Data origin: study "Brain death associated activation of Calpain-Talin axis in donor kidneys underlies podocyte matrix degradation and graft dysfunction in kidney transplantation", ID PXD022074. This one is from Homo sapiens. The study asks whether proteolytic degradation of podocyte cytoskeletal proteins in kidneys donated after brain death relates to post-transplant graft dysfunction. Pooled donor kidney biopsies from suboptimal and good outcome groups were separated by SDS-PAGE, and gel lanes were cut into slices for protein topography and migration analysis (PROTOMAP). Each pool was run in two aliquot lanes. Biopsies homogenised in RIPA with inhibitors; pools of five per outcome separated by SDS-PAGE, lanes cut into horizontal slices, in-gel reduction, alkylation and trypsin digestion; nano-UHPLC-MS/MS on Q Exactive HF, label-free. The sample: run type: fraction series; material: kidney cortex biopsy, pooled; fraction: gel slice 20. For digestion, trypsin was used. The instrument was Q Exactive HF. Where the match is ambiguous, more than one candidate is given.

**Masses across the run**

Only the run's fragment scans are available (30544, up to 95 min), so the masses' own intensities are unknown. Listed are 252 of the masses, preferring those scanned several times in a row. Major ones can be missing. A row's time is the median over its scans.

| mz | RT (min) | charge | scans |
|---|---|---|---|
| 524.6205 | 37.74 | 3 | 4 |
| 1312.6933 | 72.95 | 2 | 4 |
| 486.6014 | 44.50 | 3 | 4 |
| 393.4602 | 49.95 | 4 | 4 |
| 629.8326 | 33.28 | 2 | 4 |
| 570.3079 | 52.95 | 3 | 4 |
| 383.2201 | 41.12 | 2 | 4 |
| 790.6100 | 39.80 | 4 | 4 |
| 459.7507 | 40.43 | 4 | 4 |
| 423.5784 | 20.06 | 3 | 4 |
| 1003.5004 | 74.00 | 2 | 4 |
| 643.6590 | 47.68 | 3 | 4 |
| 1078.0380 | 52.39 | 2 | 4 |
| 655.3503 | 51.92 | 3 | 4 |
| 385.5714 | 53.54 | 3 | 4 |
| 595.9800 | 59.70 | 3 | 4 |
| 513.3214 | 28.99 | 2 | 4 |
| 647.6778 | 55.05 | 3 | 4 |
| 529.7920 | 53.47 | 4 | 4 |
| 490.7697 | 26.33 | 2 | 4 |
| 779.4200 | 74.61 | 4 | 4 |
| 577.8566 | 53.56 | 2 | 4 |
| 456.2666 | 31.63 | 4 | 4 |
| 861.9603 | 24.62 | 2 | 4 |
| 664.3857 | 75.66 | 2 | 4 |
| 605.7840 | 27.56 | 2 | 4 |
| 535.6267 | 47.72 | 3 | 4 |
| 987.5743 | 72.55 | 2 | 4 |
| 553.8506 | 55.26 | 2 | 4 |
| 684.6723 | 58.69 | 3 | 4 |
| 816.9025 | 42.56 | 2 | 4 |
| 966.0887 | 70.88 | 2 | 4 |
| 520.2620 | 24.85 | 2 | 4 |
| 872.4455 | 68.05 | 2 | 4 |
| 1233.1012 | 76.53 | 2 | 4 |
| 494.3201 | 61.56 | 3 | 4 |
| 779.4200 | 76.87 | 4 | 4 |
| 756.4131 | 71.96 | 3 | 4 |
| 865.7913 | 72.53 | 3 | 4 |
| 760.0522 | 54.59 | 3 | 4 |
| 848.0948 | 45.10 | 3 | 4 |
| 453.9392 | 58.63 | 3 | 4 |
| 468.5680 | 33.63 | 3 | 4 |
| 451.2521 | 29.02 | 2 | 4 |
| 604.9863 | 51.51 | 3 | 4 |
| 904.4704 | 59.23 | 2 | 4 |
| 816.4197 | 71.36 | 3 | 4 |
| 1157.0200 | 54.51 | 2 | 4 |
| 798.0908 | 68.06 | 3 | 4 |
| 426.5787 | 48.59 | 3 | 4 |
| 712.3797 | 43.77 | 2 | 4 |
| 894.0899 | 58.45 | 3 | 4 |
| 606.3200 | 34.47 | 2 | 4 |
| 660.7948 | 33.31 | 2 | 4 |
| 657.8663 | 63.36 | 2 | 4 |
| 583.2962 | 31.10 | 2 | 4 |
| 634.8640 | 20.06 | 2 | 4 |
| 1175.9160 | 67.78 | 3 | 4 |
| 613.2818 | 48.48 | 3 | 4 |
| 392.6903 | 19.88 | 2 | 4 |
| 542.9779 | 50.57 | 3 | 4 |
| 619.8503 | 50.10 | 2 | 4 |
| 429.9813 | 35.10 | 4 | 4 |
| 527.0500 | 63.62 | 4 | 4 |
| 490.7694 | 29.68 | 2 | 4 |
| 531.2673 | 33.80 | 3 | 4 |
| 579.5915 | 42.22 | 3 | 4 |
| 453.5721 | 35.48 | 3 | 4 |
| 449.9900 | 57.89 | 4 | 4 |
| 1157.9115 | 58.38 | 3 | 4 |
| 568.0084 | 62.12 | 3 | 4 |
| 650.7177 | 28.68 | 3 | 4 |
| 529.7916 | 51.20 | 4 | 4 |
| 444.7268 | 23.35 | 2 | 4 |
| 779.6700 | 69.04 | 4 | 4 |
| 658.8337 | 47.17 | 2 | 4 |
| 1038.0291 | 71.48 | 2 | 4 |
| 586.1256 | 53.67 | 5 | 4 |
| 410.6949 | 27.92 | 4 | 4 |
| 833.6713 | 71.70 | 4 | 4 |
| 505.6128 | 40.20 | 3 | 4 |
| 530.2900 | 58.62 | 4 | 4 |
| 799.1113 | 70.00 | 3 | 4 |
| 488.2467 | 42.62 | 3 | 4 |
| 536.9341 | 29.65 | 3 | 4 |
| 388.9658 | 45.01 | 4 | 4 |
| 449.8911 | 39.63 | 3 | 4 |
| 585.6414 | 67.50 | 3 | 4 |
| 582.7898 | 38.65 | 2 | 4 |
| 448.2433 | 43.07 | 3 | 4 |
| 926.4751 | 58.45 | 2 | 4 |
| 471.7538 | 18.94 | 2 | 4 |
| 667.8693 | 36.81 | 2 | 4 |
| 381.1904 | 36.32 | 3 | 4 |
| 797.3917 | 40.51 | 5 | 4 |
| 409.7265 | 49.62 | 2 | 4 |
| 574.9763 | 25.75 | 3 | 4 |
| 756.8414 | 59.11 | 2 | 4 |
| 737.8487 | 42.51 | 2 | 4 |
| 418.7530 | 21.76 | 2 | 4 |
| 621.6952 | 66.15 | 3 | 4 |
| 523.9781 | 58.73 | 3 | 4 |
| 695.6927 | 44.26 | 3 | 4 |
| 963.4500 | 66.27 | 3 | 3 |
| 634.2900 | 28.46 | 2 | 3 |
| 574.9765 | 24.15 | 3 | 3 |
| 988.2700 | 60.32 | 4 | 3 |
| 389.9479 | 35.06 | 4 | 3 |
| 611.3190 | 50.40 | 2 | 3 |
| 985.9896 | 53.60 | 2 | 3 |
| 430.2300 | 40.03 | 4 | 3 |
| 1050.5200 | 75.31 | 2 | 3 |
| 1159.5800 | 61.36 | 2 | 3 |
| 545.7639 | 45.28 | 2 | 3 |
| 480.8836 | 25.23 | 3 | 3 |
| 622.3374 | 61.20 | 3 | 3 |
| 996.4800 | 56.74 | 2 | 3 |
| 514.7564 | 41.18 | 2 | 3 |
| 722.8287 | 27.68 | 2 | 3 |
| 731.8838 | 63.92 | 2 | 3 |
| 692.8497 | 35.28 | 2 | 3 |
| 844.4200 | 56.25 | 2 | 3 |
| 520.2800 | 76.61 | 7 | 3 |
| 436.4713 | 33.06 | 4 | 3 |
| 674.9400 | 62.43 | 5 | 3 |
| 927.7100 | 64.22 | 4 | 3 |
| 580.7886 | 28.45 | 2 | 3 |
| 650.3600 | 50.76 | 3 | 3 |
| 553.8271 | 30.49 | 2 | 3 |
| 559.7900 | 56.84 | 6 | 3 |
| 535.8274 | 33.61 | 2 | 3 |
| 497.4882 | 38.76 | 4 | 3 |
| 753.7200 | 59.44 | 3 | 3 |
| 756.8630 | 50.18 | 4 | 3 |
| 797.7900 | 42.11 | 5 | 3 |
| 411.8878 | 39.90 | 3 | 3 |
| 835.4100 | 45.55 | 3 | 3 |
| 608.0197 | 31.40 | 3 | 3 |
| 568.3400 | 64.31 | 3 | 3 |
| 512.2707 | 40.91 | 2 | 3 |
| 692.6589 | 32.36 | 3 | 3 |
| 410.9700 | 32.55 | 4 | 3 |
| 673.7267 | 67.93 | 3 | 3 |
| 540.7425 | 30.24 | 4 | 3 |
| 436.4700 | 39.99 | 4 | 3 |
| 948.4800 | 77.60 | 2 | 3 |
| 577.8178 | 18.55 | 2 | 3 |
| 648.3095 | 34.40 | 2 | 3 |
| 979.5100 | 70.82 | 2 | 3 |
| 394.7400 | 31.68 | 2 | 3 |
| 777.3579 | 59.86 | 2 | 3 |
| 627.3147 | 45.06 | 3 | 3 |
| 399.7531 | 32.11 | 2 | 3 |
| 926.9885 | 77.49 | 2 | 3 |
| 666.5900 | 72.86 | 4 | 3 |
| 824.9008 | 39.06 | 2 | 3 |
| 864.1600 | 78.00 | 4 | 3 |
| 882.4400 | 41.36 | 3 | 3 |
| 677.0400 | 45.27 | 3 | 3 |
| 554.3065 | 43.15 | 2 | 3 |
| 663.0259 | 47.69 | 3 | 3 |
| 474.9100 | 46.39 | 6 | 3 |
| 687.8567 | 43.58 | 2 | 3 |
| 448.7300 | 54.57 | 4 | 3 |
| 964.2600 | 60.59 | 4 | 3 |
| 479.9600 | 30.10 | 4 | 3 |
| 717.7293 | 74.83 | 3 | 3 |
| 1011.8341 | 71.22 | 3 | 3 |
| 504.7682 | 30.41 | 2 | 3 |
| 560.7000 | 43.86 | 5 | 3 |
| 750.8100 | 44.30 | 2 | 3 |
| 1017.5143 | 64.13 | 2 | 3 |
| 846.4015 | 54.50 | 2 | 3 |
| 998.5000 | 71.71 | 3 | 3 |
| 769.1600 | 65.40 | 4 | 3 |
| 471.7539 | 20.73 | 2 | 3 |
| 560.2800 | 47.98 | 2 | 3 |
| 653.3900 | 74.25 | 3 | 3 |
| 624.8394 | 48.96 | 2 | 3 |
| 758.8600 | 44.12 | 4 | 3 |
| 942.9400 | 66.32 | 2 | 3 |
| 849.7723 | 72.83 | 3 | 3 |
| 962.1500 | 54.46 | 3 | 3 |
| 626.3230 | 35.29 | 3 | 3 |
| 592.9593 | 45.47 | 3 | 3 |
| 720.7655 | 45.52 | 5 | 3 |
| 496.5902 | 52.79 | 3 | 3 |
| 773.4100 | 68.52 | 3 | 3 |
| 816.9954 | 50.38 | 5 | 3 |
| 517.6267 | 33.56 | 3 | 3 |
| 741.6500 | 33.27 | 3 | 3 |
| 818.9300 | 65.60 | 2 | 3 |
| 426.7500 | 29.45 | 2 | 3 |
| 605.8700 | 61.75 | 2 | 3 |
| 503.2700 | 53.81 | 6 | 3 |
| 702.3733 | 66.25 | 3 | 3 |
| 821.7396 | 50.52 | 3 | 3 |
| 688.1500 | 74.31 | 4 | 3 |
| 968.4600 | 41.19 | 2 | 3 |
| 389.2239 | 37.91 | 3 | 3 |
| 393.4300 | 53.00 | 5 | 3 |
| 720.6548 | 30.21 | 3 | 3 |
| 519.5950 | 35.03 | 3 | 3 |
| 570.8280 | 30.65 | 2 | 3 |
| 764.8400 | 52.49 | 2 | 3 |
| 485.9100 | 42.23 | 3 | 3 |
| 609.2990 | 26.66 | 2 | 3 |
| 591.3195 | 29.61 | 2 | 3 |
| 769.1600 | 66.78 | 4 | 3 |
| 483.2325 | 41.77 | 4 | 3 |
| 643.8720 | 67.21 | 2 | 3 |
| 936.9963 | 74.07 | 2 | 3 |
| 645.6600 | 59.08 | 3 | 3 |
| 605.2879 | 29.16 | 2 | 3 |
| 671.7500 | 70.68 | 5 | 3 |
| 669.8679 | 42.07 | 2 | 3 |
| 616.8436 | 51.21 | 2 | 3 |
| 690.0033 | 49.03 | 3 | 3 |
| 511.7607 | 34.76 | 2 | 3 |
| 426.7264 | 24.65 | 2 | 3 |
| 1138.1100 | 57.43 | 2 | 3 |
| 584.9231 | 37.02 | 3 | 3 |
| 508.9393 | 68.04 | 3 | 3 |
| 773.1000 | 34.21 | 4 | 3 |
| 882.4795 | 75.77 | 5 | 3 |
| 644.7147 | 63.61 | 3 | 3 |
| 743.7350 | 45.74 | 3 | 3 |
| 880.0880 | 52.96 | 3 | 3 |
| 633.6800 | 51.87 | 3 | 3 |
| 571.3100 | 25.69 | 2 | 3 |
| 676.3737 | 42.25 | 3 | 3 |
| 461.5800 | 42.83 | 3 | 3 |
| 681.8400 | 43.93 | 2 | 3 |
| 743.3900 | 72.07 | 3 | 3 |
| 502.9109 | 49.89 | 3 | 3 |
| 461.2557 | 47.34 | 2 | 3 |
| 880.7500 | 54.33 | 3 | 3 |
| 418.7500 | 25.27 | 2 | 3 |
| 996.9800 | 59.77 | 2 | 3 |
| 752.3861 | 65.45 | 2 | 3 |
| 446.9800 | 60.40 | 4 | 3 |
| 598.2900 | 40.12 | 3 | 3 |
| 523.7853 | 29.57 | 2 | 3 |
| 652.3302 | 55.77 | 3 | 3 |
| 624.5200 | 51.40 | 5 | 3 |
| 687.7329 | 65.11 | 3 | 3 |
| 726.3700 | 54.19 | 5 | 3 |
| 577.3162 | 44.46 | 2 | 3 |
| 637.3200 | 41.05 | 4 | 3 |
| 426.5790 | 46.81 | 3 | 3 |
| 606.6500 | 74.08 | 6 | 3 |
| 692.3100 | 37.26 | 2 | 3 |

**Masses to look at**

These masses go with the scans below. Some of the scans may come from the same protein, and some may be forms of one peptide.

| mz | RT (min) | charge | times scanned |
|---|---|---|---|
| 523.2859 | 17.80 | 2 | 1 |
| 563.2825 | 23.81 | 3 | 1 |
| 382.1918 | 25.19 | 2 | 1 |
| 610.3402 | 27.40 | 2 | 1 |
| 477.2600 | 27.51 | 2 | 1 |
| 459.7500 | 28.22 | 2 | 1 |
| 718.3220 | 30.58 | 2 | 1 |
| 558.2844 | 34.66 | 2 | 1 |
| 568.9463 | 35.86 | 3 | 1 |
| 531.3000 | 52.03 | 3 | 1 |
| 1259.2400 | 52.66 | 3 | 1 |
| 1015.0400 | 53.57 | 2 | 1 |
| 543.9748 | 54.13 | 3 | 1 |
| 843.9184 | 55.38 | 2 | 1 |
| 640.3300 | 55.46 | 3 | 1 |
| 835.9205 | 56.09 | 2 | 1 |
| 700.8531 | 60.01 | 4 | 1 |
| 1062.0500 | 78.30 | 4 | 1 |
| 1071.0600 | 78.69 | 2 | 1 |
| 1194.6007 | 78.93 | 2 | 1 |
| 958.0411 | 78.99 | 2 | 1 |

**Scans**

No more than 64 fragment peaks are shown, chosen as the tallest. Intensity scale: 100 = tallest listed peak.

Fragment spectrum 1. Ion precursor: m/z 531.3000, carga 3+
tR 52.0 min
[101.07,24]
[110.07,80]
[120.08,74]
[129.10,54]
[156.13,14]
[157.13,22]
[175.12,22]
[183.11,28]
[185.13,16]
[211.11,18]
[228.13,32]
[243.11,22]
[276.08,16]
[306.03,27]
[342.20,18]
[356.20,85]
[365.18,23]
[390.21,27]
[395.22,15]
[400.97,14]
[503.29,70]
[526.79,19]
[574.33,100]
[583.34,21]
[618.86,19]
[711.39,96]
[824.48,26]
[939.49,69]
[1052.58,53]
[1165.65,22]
Fragment matches:
- 175.12: y1 +R
- 390.21: y4 +GSA
- 503.29: y5 +L
- 574.33: y6 +A
- 711.39: y7 +H
- 824.48: y8 +L
- 939.49: y9 +D
- 1052.58: y10 +L
- 526.79: y10^2
- 1165.65: y11 +L
- 583.34: y11^2
- 618.86: y12^2 +A
- 228.13: b2 +LN
- 356.20: b3 +Q
- 211.11: b2-NH3
- 157.13: int. AL-CO
- 185.13: int. AL
- 243.11: int. NQ
- 342.20: int. LLD
- 101.07: Q immonium
- 110.07: H immonium
Suggested sequence: LNQALLDLHALGSAR (99%)
Source protein: Ferritin light chain (FTL, P02792)

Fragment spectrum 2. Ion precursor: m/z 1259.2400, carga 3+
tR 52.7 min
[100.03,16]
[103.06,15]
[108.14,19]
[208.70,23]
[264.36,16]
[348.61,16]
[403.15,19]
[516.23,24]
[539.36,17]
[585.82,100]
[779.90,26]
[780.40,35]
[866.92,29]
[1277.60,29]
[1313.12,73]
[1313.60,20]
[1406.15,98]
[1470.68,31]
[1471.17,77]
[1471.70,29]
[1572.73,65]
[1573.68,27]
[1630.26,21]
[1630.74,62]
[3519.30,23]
Fragment matches:
- 585.82: y10^2
- 779.90: y13^2 +PYQ
- 866.92: y15^2 +SS
- 1277.60: y24^2
- 1313.12: y25^2 +A
- 1406.15: y27^2 +GE
- 1470.68: y28^2 +E
- 1572.73: y30^2 +GF
- 1630.26: y31^2 +D
- 403.15: b4
- 516.23: b5 +L
- 780.40: y13^2 isotope
- 1471.17: y28^2 isotope
Suggested sequence: SGEELDGFEGEASSTSMISGASSPYQPTTEPVSQRR at M+1 (90%)
Source protein: CKLF-like MARVEL transmembrane domain-containing protein 4 (CMTM4, Q8IZR5)

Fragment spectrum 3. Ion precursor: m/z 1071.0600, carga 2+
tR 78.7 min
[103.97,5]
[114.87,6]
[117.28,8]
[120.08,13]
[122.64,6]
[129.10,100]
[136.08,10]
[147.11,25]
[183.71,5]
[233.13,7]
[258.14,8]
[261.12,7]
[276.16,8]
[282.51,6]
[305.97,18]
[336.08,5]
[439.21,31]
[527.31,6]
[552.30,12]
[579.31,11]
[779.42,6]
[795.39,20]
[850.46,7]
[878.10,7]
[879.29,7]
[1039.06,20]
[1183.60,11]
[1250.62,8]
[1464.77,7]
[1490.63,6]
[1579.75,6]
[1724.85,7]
Fragment matches:
- 147.11: y1 +K
- 276.16: y2 +E
- 439.21: y3 +Y
- 552.30: y4 +L
- 779.42: y6 +NL
- 850.46: y7 +A
- 1183.60: y10 +SM(+15.99)V
- 795.39: b14^2
- 129.10: y1-H2O
- 258.14: y2-H2O
- 1464.77: y13-CH4SO
- 136.08: Y immonium
Suggested sequence: (-17.03)-QIKPYTLMSM(+15.99)VANLLYEK (75%); else (-17.03)-QIKPYTLM(+15.99)SMVANLLYEK (15%)
The peaks do not settle the modification site.
Source protein: Proteasome subunit beta type-3 (PSMB3, P49720)

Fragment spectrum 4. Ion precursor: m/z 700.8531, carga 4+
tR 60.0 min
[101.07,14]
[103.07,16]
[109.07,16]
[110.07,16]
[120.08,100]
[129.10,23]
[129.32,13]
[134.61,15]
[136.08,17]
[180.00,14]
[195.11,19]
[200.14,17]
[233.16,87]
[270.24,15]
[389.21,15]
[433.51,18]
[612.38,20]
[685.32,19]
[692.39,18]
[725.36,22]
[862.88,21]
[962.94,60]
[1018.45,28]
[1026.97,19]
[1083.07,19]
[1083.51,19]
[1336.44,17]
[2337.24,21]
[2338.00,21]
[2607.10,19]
Fragment matches:
- 612.38: y5
- 725.36: y12^2
- 862.88: y14^2 +C(+57.02)D
- 962.94: y16^2 +SI
- 1026.97: y17^2 +Q
- 1083.51: y18^2 +L
- 389.21: b3 +FIQ
- 1018.45: y17-NH3^2
- 233.16: a2
- 110.07: H immonium
- 120.08: F immonium
Suggested sequence: FIQVFLQSIC(+57.02)DGERDENHPNLIR (90%)
Source protein: Glycolipid transfer protein (GLTP, Q9NZD2)

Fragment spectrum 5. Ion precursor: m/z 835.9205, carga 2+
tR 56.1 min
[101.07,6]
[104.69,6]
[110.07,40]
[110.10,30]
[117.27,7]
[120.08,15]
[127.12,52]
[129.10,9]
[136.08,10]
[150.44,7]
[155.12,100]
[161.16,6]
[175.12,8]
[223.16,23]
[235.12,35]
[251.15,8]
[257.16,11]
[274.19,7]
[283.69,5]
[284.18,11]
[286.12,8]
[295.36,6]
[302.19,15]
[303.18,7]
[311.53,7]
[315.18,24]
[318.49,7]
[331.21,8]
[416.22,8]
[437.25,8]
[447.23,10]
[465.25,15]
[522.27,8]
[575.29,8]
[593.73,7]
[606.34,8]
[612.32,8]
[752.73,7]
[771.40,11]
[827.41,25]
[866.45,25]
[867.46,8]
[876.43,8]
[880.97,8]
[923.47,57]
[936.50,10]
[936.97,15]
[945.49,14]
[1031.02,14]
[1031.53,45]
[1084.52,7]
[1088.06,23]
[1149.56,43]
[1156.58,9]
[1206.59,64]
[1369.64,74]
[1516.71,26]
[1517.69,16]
Fragment matches:
- 175.12: y1 +R
- 303.18: y3 +AG
- 606.34: y6 +GVF
- 866.45: y8 +PY
- 923.47: y9 +G
- 1149.56: y11 +PE
- 575.29: y11^2
- 1206.59: y12 +G
- 1369.64: y13 +Y
- 1516.71: y14 +F
- 155.12: b1 +(+26.02)-K
- 302.19: b2 +F
- 465.25: b3 +Y
- 522.27: b4 +G
- 284.18: b2-H2O
- 447.23: b3-H2O
- 127.12: a1
- 274.19: a2
- 437.25: a3
- 827.41: precursor-NH3^2
- 120.08: F immonium
- 136.08: Y immonium
Suggested sequence: (+26.02)-KFYGPEGPYGVFAGR (90%)
Source protein: Membrane-associated progesterone receptor component 1 (PGRMC1, O00264)

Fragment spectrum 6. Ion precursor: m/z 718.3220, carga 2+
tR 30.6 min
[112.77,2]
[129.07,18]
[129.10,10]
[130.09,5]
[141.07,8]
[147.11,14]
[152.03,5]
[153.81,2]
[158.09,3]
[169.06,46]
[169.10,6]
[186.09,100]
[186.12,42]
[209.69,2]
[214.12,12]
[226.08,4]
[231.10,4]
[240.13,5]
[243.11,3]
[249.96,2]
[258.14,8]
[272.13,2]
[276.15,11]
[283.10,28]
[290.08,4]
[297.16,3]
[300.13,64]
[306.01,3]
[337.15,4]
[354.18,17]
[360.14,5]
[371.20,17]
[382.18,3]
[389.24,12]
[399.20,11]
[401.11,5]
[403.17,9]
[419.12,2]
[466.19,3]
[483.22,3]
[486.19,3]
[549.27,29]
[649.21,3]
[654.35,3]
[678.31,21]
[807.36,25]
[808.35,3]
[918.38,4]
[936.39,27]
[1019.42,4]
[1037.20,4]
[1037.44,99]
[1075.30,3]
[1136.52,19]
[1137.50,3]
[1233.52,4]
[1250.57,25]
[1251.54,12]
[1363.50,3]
Fragment matches:
- 147.11: y1 +K
- 276.15: y2 +E
- 389.24: y3 +L
- 549.27: y4 +C(+57.02)
- 678.31: y5 +E
- 807.36: y6 +E
- 936.39: y7 +E
- 1037.44: y8 +T
- 1136.52: y9 +V
- 1250.57: y10 +N
- 186.09: b2 +GQ
- 300.13: b3 +N
- 399.20: b4 +V
- 129.10: y1-H2O
- 130.09: y1-NH3
- 258.14: y2-H2O
- 169.06: b2-NH3
- 283.10: b3-NH3
- 382.18: b4-NH3
- 483.22: b5-NH3
- 158.09: a2
- 272.13: a3
- 371.20: a4
- 186.12: int. NV-CO
- 214.12: int. NV
- 231.10: int. TE
- 243.11: int. QN
- 290.08: int. EC(+57.02)
- 360.14: int. TEE
- 401.11: int. EEC(+57.02)-H2O
- 403.17: int. EC(+57.02)L
- 419.12: int. EEC(+57.02)
Suggested sequence: GQNVTEEEC(+57.02)LEK (99%)
Source protein: Glycolipid transfer protein (GLTP, Q9NZD2)

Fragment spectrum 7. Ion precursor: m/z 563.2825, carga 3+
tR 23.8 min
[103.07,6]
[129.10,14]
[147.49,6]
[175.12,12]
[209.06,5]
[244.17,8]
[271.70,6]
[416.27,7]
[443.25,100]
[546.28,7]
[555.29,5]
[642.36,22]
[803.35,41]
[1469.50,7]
Fragment matches:
- 175.12: y1 +R
- 416.27: y3 +IQ
- 642.36: y5 +PE
- 443.25: y7^2 +SR
- 803.35: b7
Suggested sequence: TESRDVDSRPEIQR (90%)
Source protein: CKLF-like MARVEL transmembrane domain-containing protein 4 (CMTM4, Q8IZR5)

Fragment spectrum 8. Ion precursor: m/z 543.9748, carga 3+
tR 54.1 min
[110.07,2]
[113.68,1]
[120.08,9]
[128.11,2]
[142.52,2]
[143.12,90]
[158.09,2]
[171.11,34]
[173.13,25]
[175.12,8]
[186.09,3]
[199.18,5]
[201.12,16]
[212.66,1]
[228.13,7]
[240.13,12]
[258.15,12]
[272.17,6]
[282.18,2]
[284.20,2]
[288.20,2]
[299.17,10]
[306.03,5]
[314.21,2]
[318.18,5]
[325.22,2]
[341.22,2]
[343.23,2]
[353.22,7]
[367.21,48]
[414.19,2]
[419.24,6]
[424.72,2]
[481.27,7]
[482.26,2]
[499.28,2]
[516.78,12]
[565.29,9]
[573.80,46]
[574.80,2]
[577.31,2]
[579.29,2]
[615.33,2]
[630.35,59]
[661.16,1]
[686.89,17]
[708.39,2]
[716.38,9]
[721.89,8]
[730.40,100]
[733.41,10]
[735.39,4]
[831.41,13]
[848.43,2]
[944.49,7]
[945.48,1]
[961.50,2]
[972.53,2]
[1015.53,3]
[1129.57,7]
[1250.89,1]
Fragment matches:
- 175.12: y1 +R
- 272.17: y2 +P
- 419.24: y3 +F
- 733.41: y6 +TGR
- 367.21: y6^2
- 848.43: y7 +D
- 424.72: y7^2
- 481.27: y8^2 +I
- 516.78: y9^2 +A
- 573.80: y10^2 +N
- 630.35: y11^2 +I
- 686.89: y12^2 +L
- 730.40: y13^2 +S
- 171.11: b2 +AV
- 258.15: b3 +S
- 158.09: y1-NH3
- 615.33: y5-NH3
- 716.38: y6-NH3
- 831.41: y7-NH3
- 944.49: y8-NH3
- 1015.53: y9-NH3
- 1129.57: y10-NH3
- 565.29: y10-NH3^2
- 721.89: y13-NH3^2
- 240.13: b3-H2O
- 353.22: b4-H2O
- 143.12: a2
- 173.13: int. SL-CO
- 186.09: int. NA
- 201.12: int. SL
- 228.13: int. IN
- 299.17: int. INA
- 314.21: int. SLI
- 341.22: int. LIN
- 120.08: F immonium
Suggested sequence: AVSLINAIDTGRFPR (99%)
Source protein: COMM domain-containing protein 10 (COMMD10, Q9Y6G5)

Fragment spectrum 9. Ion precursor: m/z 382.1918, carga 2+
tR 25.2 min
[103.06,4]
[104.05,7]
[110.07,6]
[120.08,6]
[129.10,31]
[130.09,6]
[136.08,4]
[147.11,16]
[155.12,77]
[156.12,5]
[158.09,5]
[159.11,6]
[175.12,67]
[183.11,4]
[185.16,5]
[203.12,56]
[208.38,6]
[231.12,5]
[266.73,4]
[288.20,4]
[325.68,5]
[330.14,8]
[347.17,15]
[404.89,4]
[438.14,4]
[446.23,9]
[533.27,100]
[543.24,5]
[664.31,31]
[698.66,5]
Fragment matches:
- 175.12: y1 +R
- 347.17: y3 +GD
- 446.23: y4 +V
- 533.27: y5 +S
- 664.31: y6 +M
- 231.12: b2 +VM
- 158.09: y1-NH3
- 330.14: y3-NH3
- 203.12: a2
- 104.05: M immonium
Suggested sequence: VMSVGDR (99%)
Source protein: Ras-related protein Rab-24 (RAB24, Q969Q5)

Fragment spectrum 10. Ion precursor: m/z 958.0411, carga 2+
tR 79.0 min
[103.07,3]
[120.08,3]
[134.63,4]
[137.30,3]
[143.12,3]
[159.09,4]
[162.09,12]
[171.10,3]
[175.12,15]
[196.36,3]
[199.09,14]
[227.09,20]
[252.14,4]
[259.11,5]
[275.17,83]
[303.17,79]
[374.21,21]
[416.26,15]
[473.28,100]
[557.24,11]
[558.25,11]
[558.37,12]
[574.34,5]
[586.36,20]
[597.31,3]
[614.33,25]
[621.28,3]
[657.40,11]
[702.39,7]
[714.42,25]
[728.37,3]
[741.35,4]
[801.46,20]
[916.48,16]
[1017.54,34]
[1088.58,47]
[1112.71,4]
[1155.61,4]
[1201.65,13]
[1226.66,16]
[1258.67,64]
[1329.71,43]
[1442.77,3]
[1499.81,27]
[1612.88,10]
Fragment matches:
- 175.12: y1 +R
- 374.21: y3 +AQ
- 574.34: y5 +TV
- 702.39: y6 +Q
- 801.46: y7 +V
- 916.48: y8 +D
- 1017.54: y9 +T
- 1088.58: y10 +A
- 1201.65: y11 +L
- 1258.67: y12 +G
- 1329.71: y13 +A
- 1499.81: y15 +GL
- 303.17: b2 +(+26.02)-LY
- 416.26: b3 +I
- 473.28: b4 +G
- 586.36: b5 +L
- 657.40: b6 +A
- 714.42: b7 +G
- 1442.77: b14
- 1612.88: b16 +VA
- 275.17: a2
- 558.37: a5
Suggested sequence: (+26.02)-LYIGLAGLATDVQTVAQR (85%); else none of these (15%)
Source protein: Proteasome subunit beta type-3 (PSMB3, P49720)

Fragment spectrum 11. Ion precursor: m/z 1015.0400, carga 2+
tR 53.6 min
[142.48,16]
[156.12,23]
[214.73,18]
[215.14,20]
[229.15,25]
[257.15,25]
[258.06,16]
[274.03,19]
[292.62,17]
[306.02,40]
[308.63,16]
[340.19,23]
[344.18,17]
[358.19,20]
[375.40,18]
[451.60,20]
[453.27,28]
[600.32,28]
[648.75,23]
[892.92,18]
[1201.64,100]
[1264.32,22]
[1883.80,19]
Fragment matches:
- 1201.64: y11
- 257.15: b2 +(+42.01)-TI
- 358.19: b3 +T
- 600.32: b5 +LE
- 340.19: b3-H2O
- 453.27: b4-H2O
- 229.15: a2
- 215.14: int. IT
- 344.18: int. TLE
Suggested sequence: (+42.01)-TITLEVEPSDTIENVKAK (35%); else none of these (65%)
Source protein: Ubiquitin-ribosomal protein eL40 fusion protein (UBA52, P62987) (or a close relative), if the peptide is right

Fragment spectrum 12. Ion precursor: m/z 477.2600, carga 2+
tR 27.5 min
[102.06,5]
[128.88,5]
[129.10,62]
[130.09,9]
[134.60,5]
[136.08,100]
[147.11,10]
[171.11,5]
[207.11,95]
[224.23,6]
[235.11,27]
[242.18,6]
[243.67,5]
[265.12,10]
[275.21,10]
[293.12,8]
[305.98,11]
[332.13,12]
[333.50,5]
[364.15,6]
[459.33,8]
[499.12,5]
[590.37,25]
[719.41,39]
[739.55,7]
Fragment matches:
- 147.11: y1 +K
- 275.21: y2 +K
- 459.33: y4 +AL
- 590.37: y5 +M
- 719.41: y6 +E
- 235.11: b2 +AY
- 364.15: b3 +E
- 129.10: y1-H2O
- 130.09: y1-NH3
- 207.11: a2
- 242.18: int. LK
- 332.13: int. EMA
- 102.06: E immonium
- 136.08: Y immonium
Suggested sequence: AYEMALKK (99%)
Source protein: Glycolipid transfer protein (GLTP, Q9NZD2)

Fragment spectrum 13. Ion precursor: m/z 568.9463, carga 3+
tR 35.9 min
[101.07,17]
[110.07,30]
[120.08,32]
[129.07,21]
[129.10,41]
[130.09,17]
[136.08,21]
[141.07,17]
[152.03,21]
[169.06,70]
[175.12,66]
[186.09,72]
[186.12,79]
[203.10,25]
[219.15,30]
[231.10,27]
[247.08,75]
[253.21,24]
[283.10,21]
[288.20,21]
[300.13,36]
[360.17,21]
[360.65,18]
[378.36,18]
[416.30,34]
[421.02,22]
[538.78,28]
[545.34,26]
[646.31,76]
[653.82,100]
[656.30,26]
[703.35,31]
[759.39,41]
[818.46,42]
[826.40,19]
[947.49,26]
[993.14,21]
Against scan 6, the neutral mass is about 269.19 Da heavier. The peaks in common include that scan's b2 and b3. Moved by the same mass: scan 6's y1 to 416.30 (y3 here), y2 to 545.34 (y4 here), y4 to 818.46 (y6 here), y5 to 947.49 (y7 here).
Fragment matches:
- 175.12: y1 +R
- 288.20: y2 +I
- 416.30: y3 +K
- 545.34: y4 +E
- 818.46: y6 +C(+57.02)L
- 947.49: y7 +E
- 653.82: y10^2 +TEE
- 703.35: y11^2 +V
- 186.09: b2 +GQ
- 300.13: b3 +N
- 169.06: b2-NH3
- 283.10: b3-NH3
- 203.10: int. TE-CO
- 231.10: int. TE
- 101.07: Q immonium
Suggested sequence: GQNVTEEEC(+57.02)LEKIR (99%)
Source protein: Glycolipid transfer protein (GLTP, Q9NZD2)

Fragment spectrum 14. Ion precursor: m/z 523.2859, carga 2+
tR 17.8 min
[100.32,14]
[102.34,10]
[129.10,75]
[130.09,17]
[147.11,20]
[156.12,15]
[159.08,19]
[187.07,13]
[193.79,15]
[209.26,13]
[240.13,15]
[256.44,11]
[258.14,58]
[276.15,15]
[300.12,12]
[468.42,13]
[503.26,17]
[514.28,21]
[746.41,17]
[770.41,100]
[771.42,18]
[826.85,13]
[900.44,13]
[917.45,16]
Fragment matches:
- 147.11: y1 +K
- 276.15: y2 +E
- 746.41: y6
- 187.07: b2 +GE
- 770.41: b7
- 129.10: y1-H2O
- 130.09: y1-NH3
- 258.14: y2-H2O
- 159.08: a2
- 514.28: precursor-H2O^2
Suggested sequence: GEIARKDEK (80%); else KENERIEK (15%)
The fragments do not clearly separate these candidates.

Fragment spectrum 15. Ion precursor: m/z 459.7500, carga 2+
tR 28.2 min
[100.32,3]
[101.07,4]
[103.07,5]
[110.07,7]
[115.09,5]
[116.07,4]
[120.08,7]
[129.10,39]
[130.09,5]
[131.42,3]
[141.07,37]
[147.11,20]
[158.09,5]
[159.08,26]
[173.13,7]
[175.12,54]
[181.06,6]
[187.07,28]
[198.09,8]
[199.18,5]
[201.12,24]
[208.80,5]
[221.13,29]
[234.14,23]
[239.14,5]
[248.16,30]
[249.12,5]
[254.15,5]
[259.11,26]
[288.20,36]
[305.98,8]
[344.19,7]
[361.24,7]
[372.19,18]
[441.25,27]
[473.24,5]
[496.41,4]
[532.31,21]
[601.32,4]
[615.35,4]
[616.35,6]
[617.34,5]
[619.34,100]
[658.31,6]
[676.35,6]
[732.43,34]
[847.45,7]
Fragment matches:
- 147.11: y1 +K
- 248.16: y2 +T
- 361.24: y3 +I
- 532.31: y5 +GN
- 619.34: y6 +S
- 732.43: y7 +I
- 847.45: y8 +D
- 187.07: b2 +AD
- 129.10: y1-H2O
- 130.09: y1-NH3
- 159.08: a2
- 259.11: int. SGN
- 372.19: int. ISGN
Suggested sequence: ADISGNITK (99%)
Source protein: Glycolipid transfer protein (GLTP, Q9NZD2)

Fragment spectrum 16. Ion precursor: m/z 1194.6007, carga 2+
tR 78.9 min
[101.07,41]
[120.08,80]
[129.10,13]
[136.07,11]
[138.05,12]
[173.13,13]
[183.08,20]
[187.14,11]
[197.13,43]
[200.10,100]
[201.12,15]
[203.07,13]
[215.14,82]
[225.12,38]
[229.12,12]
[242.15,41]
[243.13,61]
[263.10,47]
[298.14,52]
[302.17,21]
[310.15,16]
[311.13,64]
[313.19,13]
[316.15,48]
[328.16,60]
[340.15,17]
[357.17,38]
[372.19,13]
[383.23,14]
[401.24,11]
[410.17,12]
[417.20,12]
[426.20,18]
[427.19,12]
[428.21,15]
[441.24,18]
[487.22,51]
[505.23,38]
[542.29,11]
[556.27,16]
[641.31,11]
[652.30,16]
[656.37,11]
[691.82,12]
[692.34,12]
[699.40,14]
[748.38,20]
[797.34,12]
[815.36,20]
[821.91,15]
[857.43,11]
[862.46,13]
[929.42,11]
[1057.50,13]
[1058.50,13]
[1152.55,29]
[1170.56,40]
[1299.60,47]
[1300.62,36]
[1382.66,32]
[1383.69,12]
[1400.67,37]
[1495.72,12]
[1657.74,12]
Fragment matches:
- 243.13: b2 +EL
- 505.23: b4 +FD
- 652.30: b5 +F
- 815.36: b6 +Y
- 929.42: b7 +N
- 1057.50: b8 +K
- 1299.60: b10 +LE
- 1400.67: b11 +T
- 302.17: y3-H2O
- 417.20: y4-H2O
- 857.43: y8-H2O
- 225.12: b2-H2O
- 372.19: b3-H2O
- 487.22: b4-H2O
- 797.34: b6-H2O
- 641.31: b10-H2O^2
- 1382.66: b11-H2O
- 691.82: b11-H2O^2
- 692.34: b11-NH3^2
- 1495.72: b12-H2O
- 748.38: b12-H2O^2
- 215.14: a2
- 173.13: int. SL-CO
- 200.10: int. QA
- 201.12: int. SL
- 203.07: int. DS
- 229.12: int. LD
- 242.15: int. IQ
- 263.10: int. FD
- 298.14: int. LDS-H2O
- 313.19: int. IQA
- 316.15: int. LDS
- 328.16: int. QAQ
- 357.17: int. QLD
- 410.17: int. FDF
- 428.21: int. AQLD
- 441.24: int. IQAQ
- 101.07: Q immonium
- 120.08: F immonium
- 136.07: Y immonium
- 1058.50: b8 isotope
Suggested sequence: ELFDFYNKLETIQAQLDSLT (90%)
Source protein: COMM domain-containing protein 10 (COMMD10, Q9Y6G5)

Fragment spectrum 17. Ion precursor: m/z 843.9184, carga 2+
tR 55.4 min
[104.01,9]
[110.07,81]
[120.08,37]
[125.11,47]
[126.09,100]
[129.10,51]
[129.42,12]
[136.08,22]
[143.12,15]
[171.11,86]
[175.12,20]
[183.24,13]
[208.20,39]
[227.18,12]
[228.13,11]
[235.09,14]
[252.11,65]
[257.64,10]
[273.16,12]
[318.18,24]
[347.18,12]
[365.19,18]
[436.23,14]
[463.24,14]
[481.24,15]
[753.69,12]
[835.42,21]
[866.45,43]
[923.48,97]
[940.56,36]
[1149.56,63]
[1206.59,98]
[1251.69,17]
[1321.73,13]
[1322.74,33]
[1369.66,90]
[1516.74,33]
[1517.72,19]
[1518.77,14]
Against scan 5, this peptide measures about 16.00 Da heavier. Shared peaks include that scan's y1, y8, y9, y11, y12, y13 and y14. Moved by the same mass: that scan's b1 to 171.11, b2 to 318.18, b3 to 481.24.
Fragment matches:
- 175.12: y1 +R
- 866.45: y8
- 923.48: y9 +G
- 1149.56: y11 +PE
- 1206.59: y12 +G
- 1369.66: y13 +Y
- 1516.74: y14 +F
- 171.11: b1 +(+42.01)-K
- 318.18: b2 +F
- 481.24: b3 +Y
- 463.24: b3-H2O
- 143.12: a1
- 835.42: precursor-NH3^2
- 120.08: F immonium
- 136.08: Y immonium
Suggested sequence: (+42.01)-KFYGPEGPYGVFAGR (85%); else none of these (15%)
Source protein: Membrane-associated progesterone receptor component 1 (PGRMC1, O00264)

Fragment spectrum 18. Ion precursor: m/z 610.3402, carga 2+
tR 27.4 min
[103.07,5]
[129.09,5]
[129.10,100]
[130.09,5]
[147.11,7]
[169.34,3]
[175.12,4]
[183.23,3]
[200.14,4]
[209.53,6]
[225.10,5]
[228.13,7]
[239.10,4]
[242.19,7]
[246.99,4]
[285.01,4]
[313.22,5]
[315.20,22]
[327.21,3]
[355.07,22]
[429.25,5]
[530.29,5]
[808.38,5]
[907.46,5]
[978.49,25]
Fragment matches:
- 147.11: y1 +K
- 315.20: y3 +PA
- 429.25: y4 +N
- 530.29: y5 +T
- 808.38: y7 +YD
- 907.46: y8 +V
- 978.49: y9 +A
- 242.19: b2 +IK
- 313.22: b3 +A
- 129.10: y1-H2O
- 130.09: y1-NH3
- 200.14: y2-H2O
Suggested sequence: IKAVYDTNPAK (99%)
Source protein: Glycolipid transfer protein (GLTP, Q9NZD2)

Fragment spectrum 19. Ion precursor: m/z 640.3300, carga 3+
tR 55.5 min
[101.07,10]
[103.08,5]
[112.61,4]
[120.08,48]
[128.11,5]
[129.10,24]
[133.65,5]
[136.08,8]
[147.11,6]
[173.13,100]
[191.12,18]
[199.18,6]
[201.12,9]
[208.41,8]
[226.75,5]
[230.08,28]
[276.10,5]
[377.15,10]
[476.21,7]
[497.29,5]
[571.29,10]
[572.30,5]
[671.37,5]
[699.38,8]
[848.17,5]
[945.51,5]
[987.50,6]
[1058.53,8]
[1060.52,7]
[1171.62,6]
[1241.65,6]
Fragment matches: none made
Suggested sequence: no reliable match

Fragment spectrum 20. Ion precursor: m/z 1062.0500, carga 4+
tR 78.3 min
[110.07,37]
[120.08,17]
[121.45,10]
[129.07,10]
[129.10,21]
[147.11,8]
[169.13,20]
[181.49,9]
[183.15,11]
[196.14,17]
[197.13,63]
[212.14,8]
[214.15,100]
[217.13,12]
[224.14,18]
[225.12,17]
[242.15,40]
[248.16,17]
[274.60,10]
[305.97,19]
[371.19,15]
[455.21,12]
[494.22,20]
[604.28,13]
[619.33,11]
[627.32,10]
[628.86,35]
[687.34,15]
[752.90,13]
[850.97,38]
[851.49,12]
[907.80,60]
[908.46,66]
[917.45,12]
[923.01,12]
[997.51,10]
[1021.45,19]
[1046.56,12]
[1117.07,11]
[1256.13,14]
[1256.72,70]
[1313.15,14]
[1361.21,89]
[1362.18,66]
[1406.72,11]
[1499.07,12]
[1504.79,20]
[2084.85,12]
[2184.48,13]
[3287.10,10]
Fragment matches:
- 147.11: y1 +K
- 248.16: y2 +T
- 619.33: y6
- 1046.56: y10
- 1256.72: y12 +PI
- 628.86: y12^2
- 850.97: y16^2
- 923.01: y18^2 +GS
- 1117.07: y21^2 +DC(+57.02)L
- 1361.21: y25^2
- 907.80: y25^3
- 242.15: b2 +QI
- 371.19: b3 +E
- 129.10: y1-H2O
- 224.14: b2-H2O
- 225.12: b2-NH3
- 455.21: b4-NH3
- 997.51: b9-H2O
- 1504.79: b14-H2O
- 752.90: b14-H2O^2
- 214.15: a2
- 169.13: int. PV-CO
- 197.13: int. PV
- 604.28: int. PPFFD
- 110.07: H immonium
- 120.08: F immonium
Suggested sequence: QIETGPFLEAVSHLPPFFDC(+57.02)LGSPVFTPIKADISGNITK at M+2 (90%)
Source protein: Glycolipid transfer protein (GLTP, Q9NZD2)

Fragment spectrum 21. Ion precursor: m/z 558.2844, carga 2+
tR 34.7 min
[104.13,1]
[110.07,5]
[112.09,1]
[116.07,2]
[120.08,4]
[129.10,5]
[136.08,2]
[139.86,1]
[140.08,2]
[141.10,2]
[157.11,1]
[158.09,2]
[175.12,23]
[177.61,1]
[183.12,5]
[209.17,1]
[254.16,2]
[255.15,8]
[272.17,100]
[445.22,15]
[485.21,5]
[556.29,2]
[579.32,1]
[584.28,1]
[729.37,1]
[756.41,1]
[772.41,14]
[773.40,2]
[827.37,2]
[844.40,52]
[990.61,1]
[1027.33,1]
Fragment matches:
- 175.12: y1 +R
- 272.17: y2 +P
- 183.12: b1 +(+26.02)-R
- 445.22: b3 +FD
- 729.37: b6 +GVQ
- 844.40: b7 +D
- 157.11: y1-H2O
- 158.09: y1-NH3
- 254.16: y2-H2O
- 255.15: y2-NH3
- 485.21: b4-NH3
- 584.28: b5-NH3
- 827.37: b7-NH3
- 112.09: R-NH3 immonium
- 120.08: F immonium
Suggested sequence: (+26.02)-RFDGVQDPR (80%); else none of these (20%)
Source protein: Membrane-associated progesterone receptor component 1 (PGRMC1, O00264), if the peptide is right

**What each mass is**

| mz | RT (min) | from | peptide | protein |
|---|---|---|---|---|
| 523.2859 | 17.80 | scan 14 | GEIARKDEK (uncertain) | - |
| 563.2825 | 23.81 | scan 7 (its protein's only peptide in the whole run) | TESRDVDSRPEIQR | CMTM4 (rests on one peptide) |
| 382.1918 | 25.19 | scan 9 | VMSVGDR | RAB24 |
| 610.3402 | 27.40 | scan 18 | IKAVYDTNPAK | GLTP |
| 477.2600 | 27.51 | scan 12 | AYEMALKK | GLTP |
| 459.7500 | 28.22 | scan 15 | ADISGNITK | GLTP |
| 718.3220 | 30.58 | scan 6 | GQNVTEEEC(+57.02)LEK | GLTP |
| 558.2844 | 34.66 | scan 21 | (+26.02)-RFDGVQDPR (uncertain) | PGRMC1, if the peptide is right |
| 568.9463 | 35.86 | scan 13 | GQNVTEEEC(+57.02)LEKIR | GLTP |
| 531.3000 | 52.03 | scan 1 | LNQALLDLHALGSAR | FTL |
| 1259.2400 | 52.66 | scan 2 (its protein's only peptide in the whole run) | SGEELDGFEGEASSTSMISGASSPYQPTTEPVSQRR at M+1 | CMTM4 (rests on one peptide) |
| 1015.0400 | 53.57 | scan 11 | (+42.01)-TITLEVEPSDTIENVKAK (only a guess) | UBA52 (or a close relative), if the peptide is right |
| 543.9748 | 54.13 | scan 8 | AVSLINAIDTGRFPR | COMMD10 |
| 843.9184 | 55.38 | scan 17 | (+42.01)-KFYGPEGPYGVFAGR | PGRMC1 |
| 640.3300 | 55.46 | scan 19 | unassigned | - |
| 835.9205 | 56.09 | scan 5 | (+26.02)-KFYGPEGPYGVFAGR | PGRMC1 |
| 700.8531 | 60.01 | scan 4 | FIQVFLQSIC(+57.02)DGERDENHPNLIR | GLTP |
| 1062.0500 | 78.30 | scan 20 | QIETGPFLEAVSHLPPFFDC(+57.02)LGSPVFTPIKADISGNITK at M+2 | GLTP |
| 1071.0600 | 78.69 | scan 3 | (-17.03)-QIKPYTLMSM(+15.99)VANLLYEK (site uncertain) | PSMB3 |
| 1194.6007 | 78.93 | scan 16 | ELFDFYNKLETIQAQLDSLT | COMMD10 |
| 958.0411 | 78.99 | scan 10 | (+26.02)-LYIGLAGLATDVQTVAQR | PSMB3 |

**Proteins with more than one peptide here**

- Scans 2 and 7: 2 peptides of CKLF-like MARVEL transmembrane domain-containing protein 4 (CMTM4, Q8IZR5). These scans cover residues 3-38 and 192-205 of its 234 residues.
- Scans 3 and 10: 2 peptides of Proteasome subunit beta type-3 (PSMB3, P49720). These scans cover residues 49-66 and 81-98 of its 205 residues.
- Scans 4, 6, 12, 13, 15, 18 and 20: 7 peptides of Glycolipid transfer protein (GLTP, Q9NZD2). These scans cover residues 17-66, 103-125, 131-138 and 168-181 of its 209 residues.
- Scans 8 and 16: 2 peptides of COMM domain-containing protein 10 (COMMD10, Q9Y6G5). These scans cover residues 18-32 and 183-202 of its 202 residues.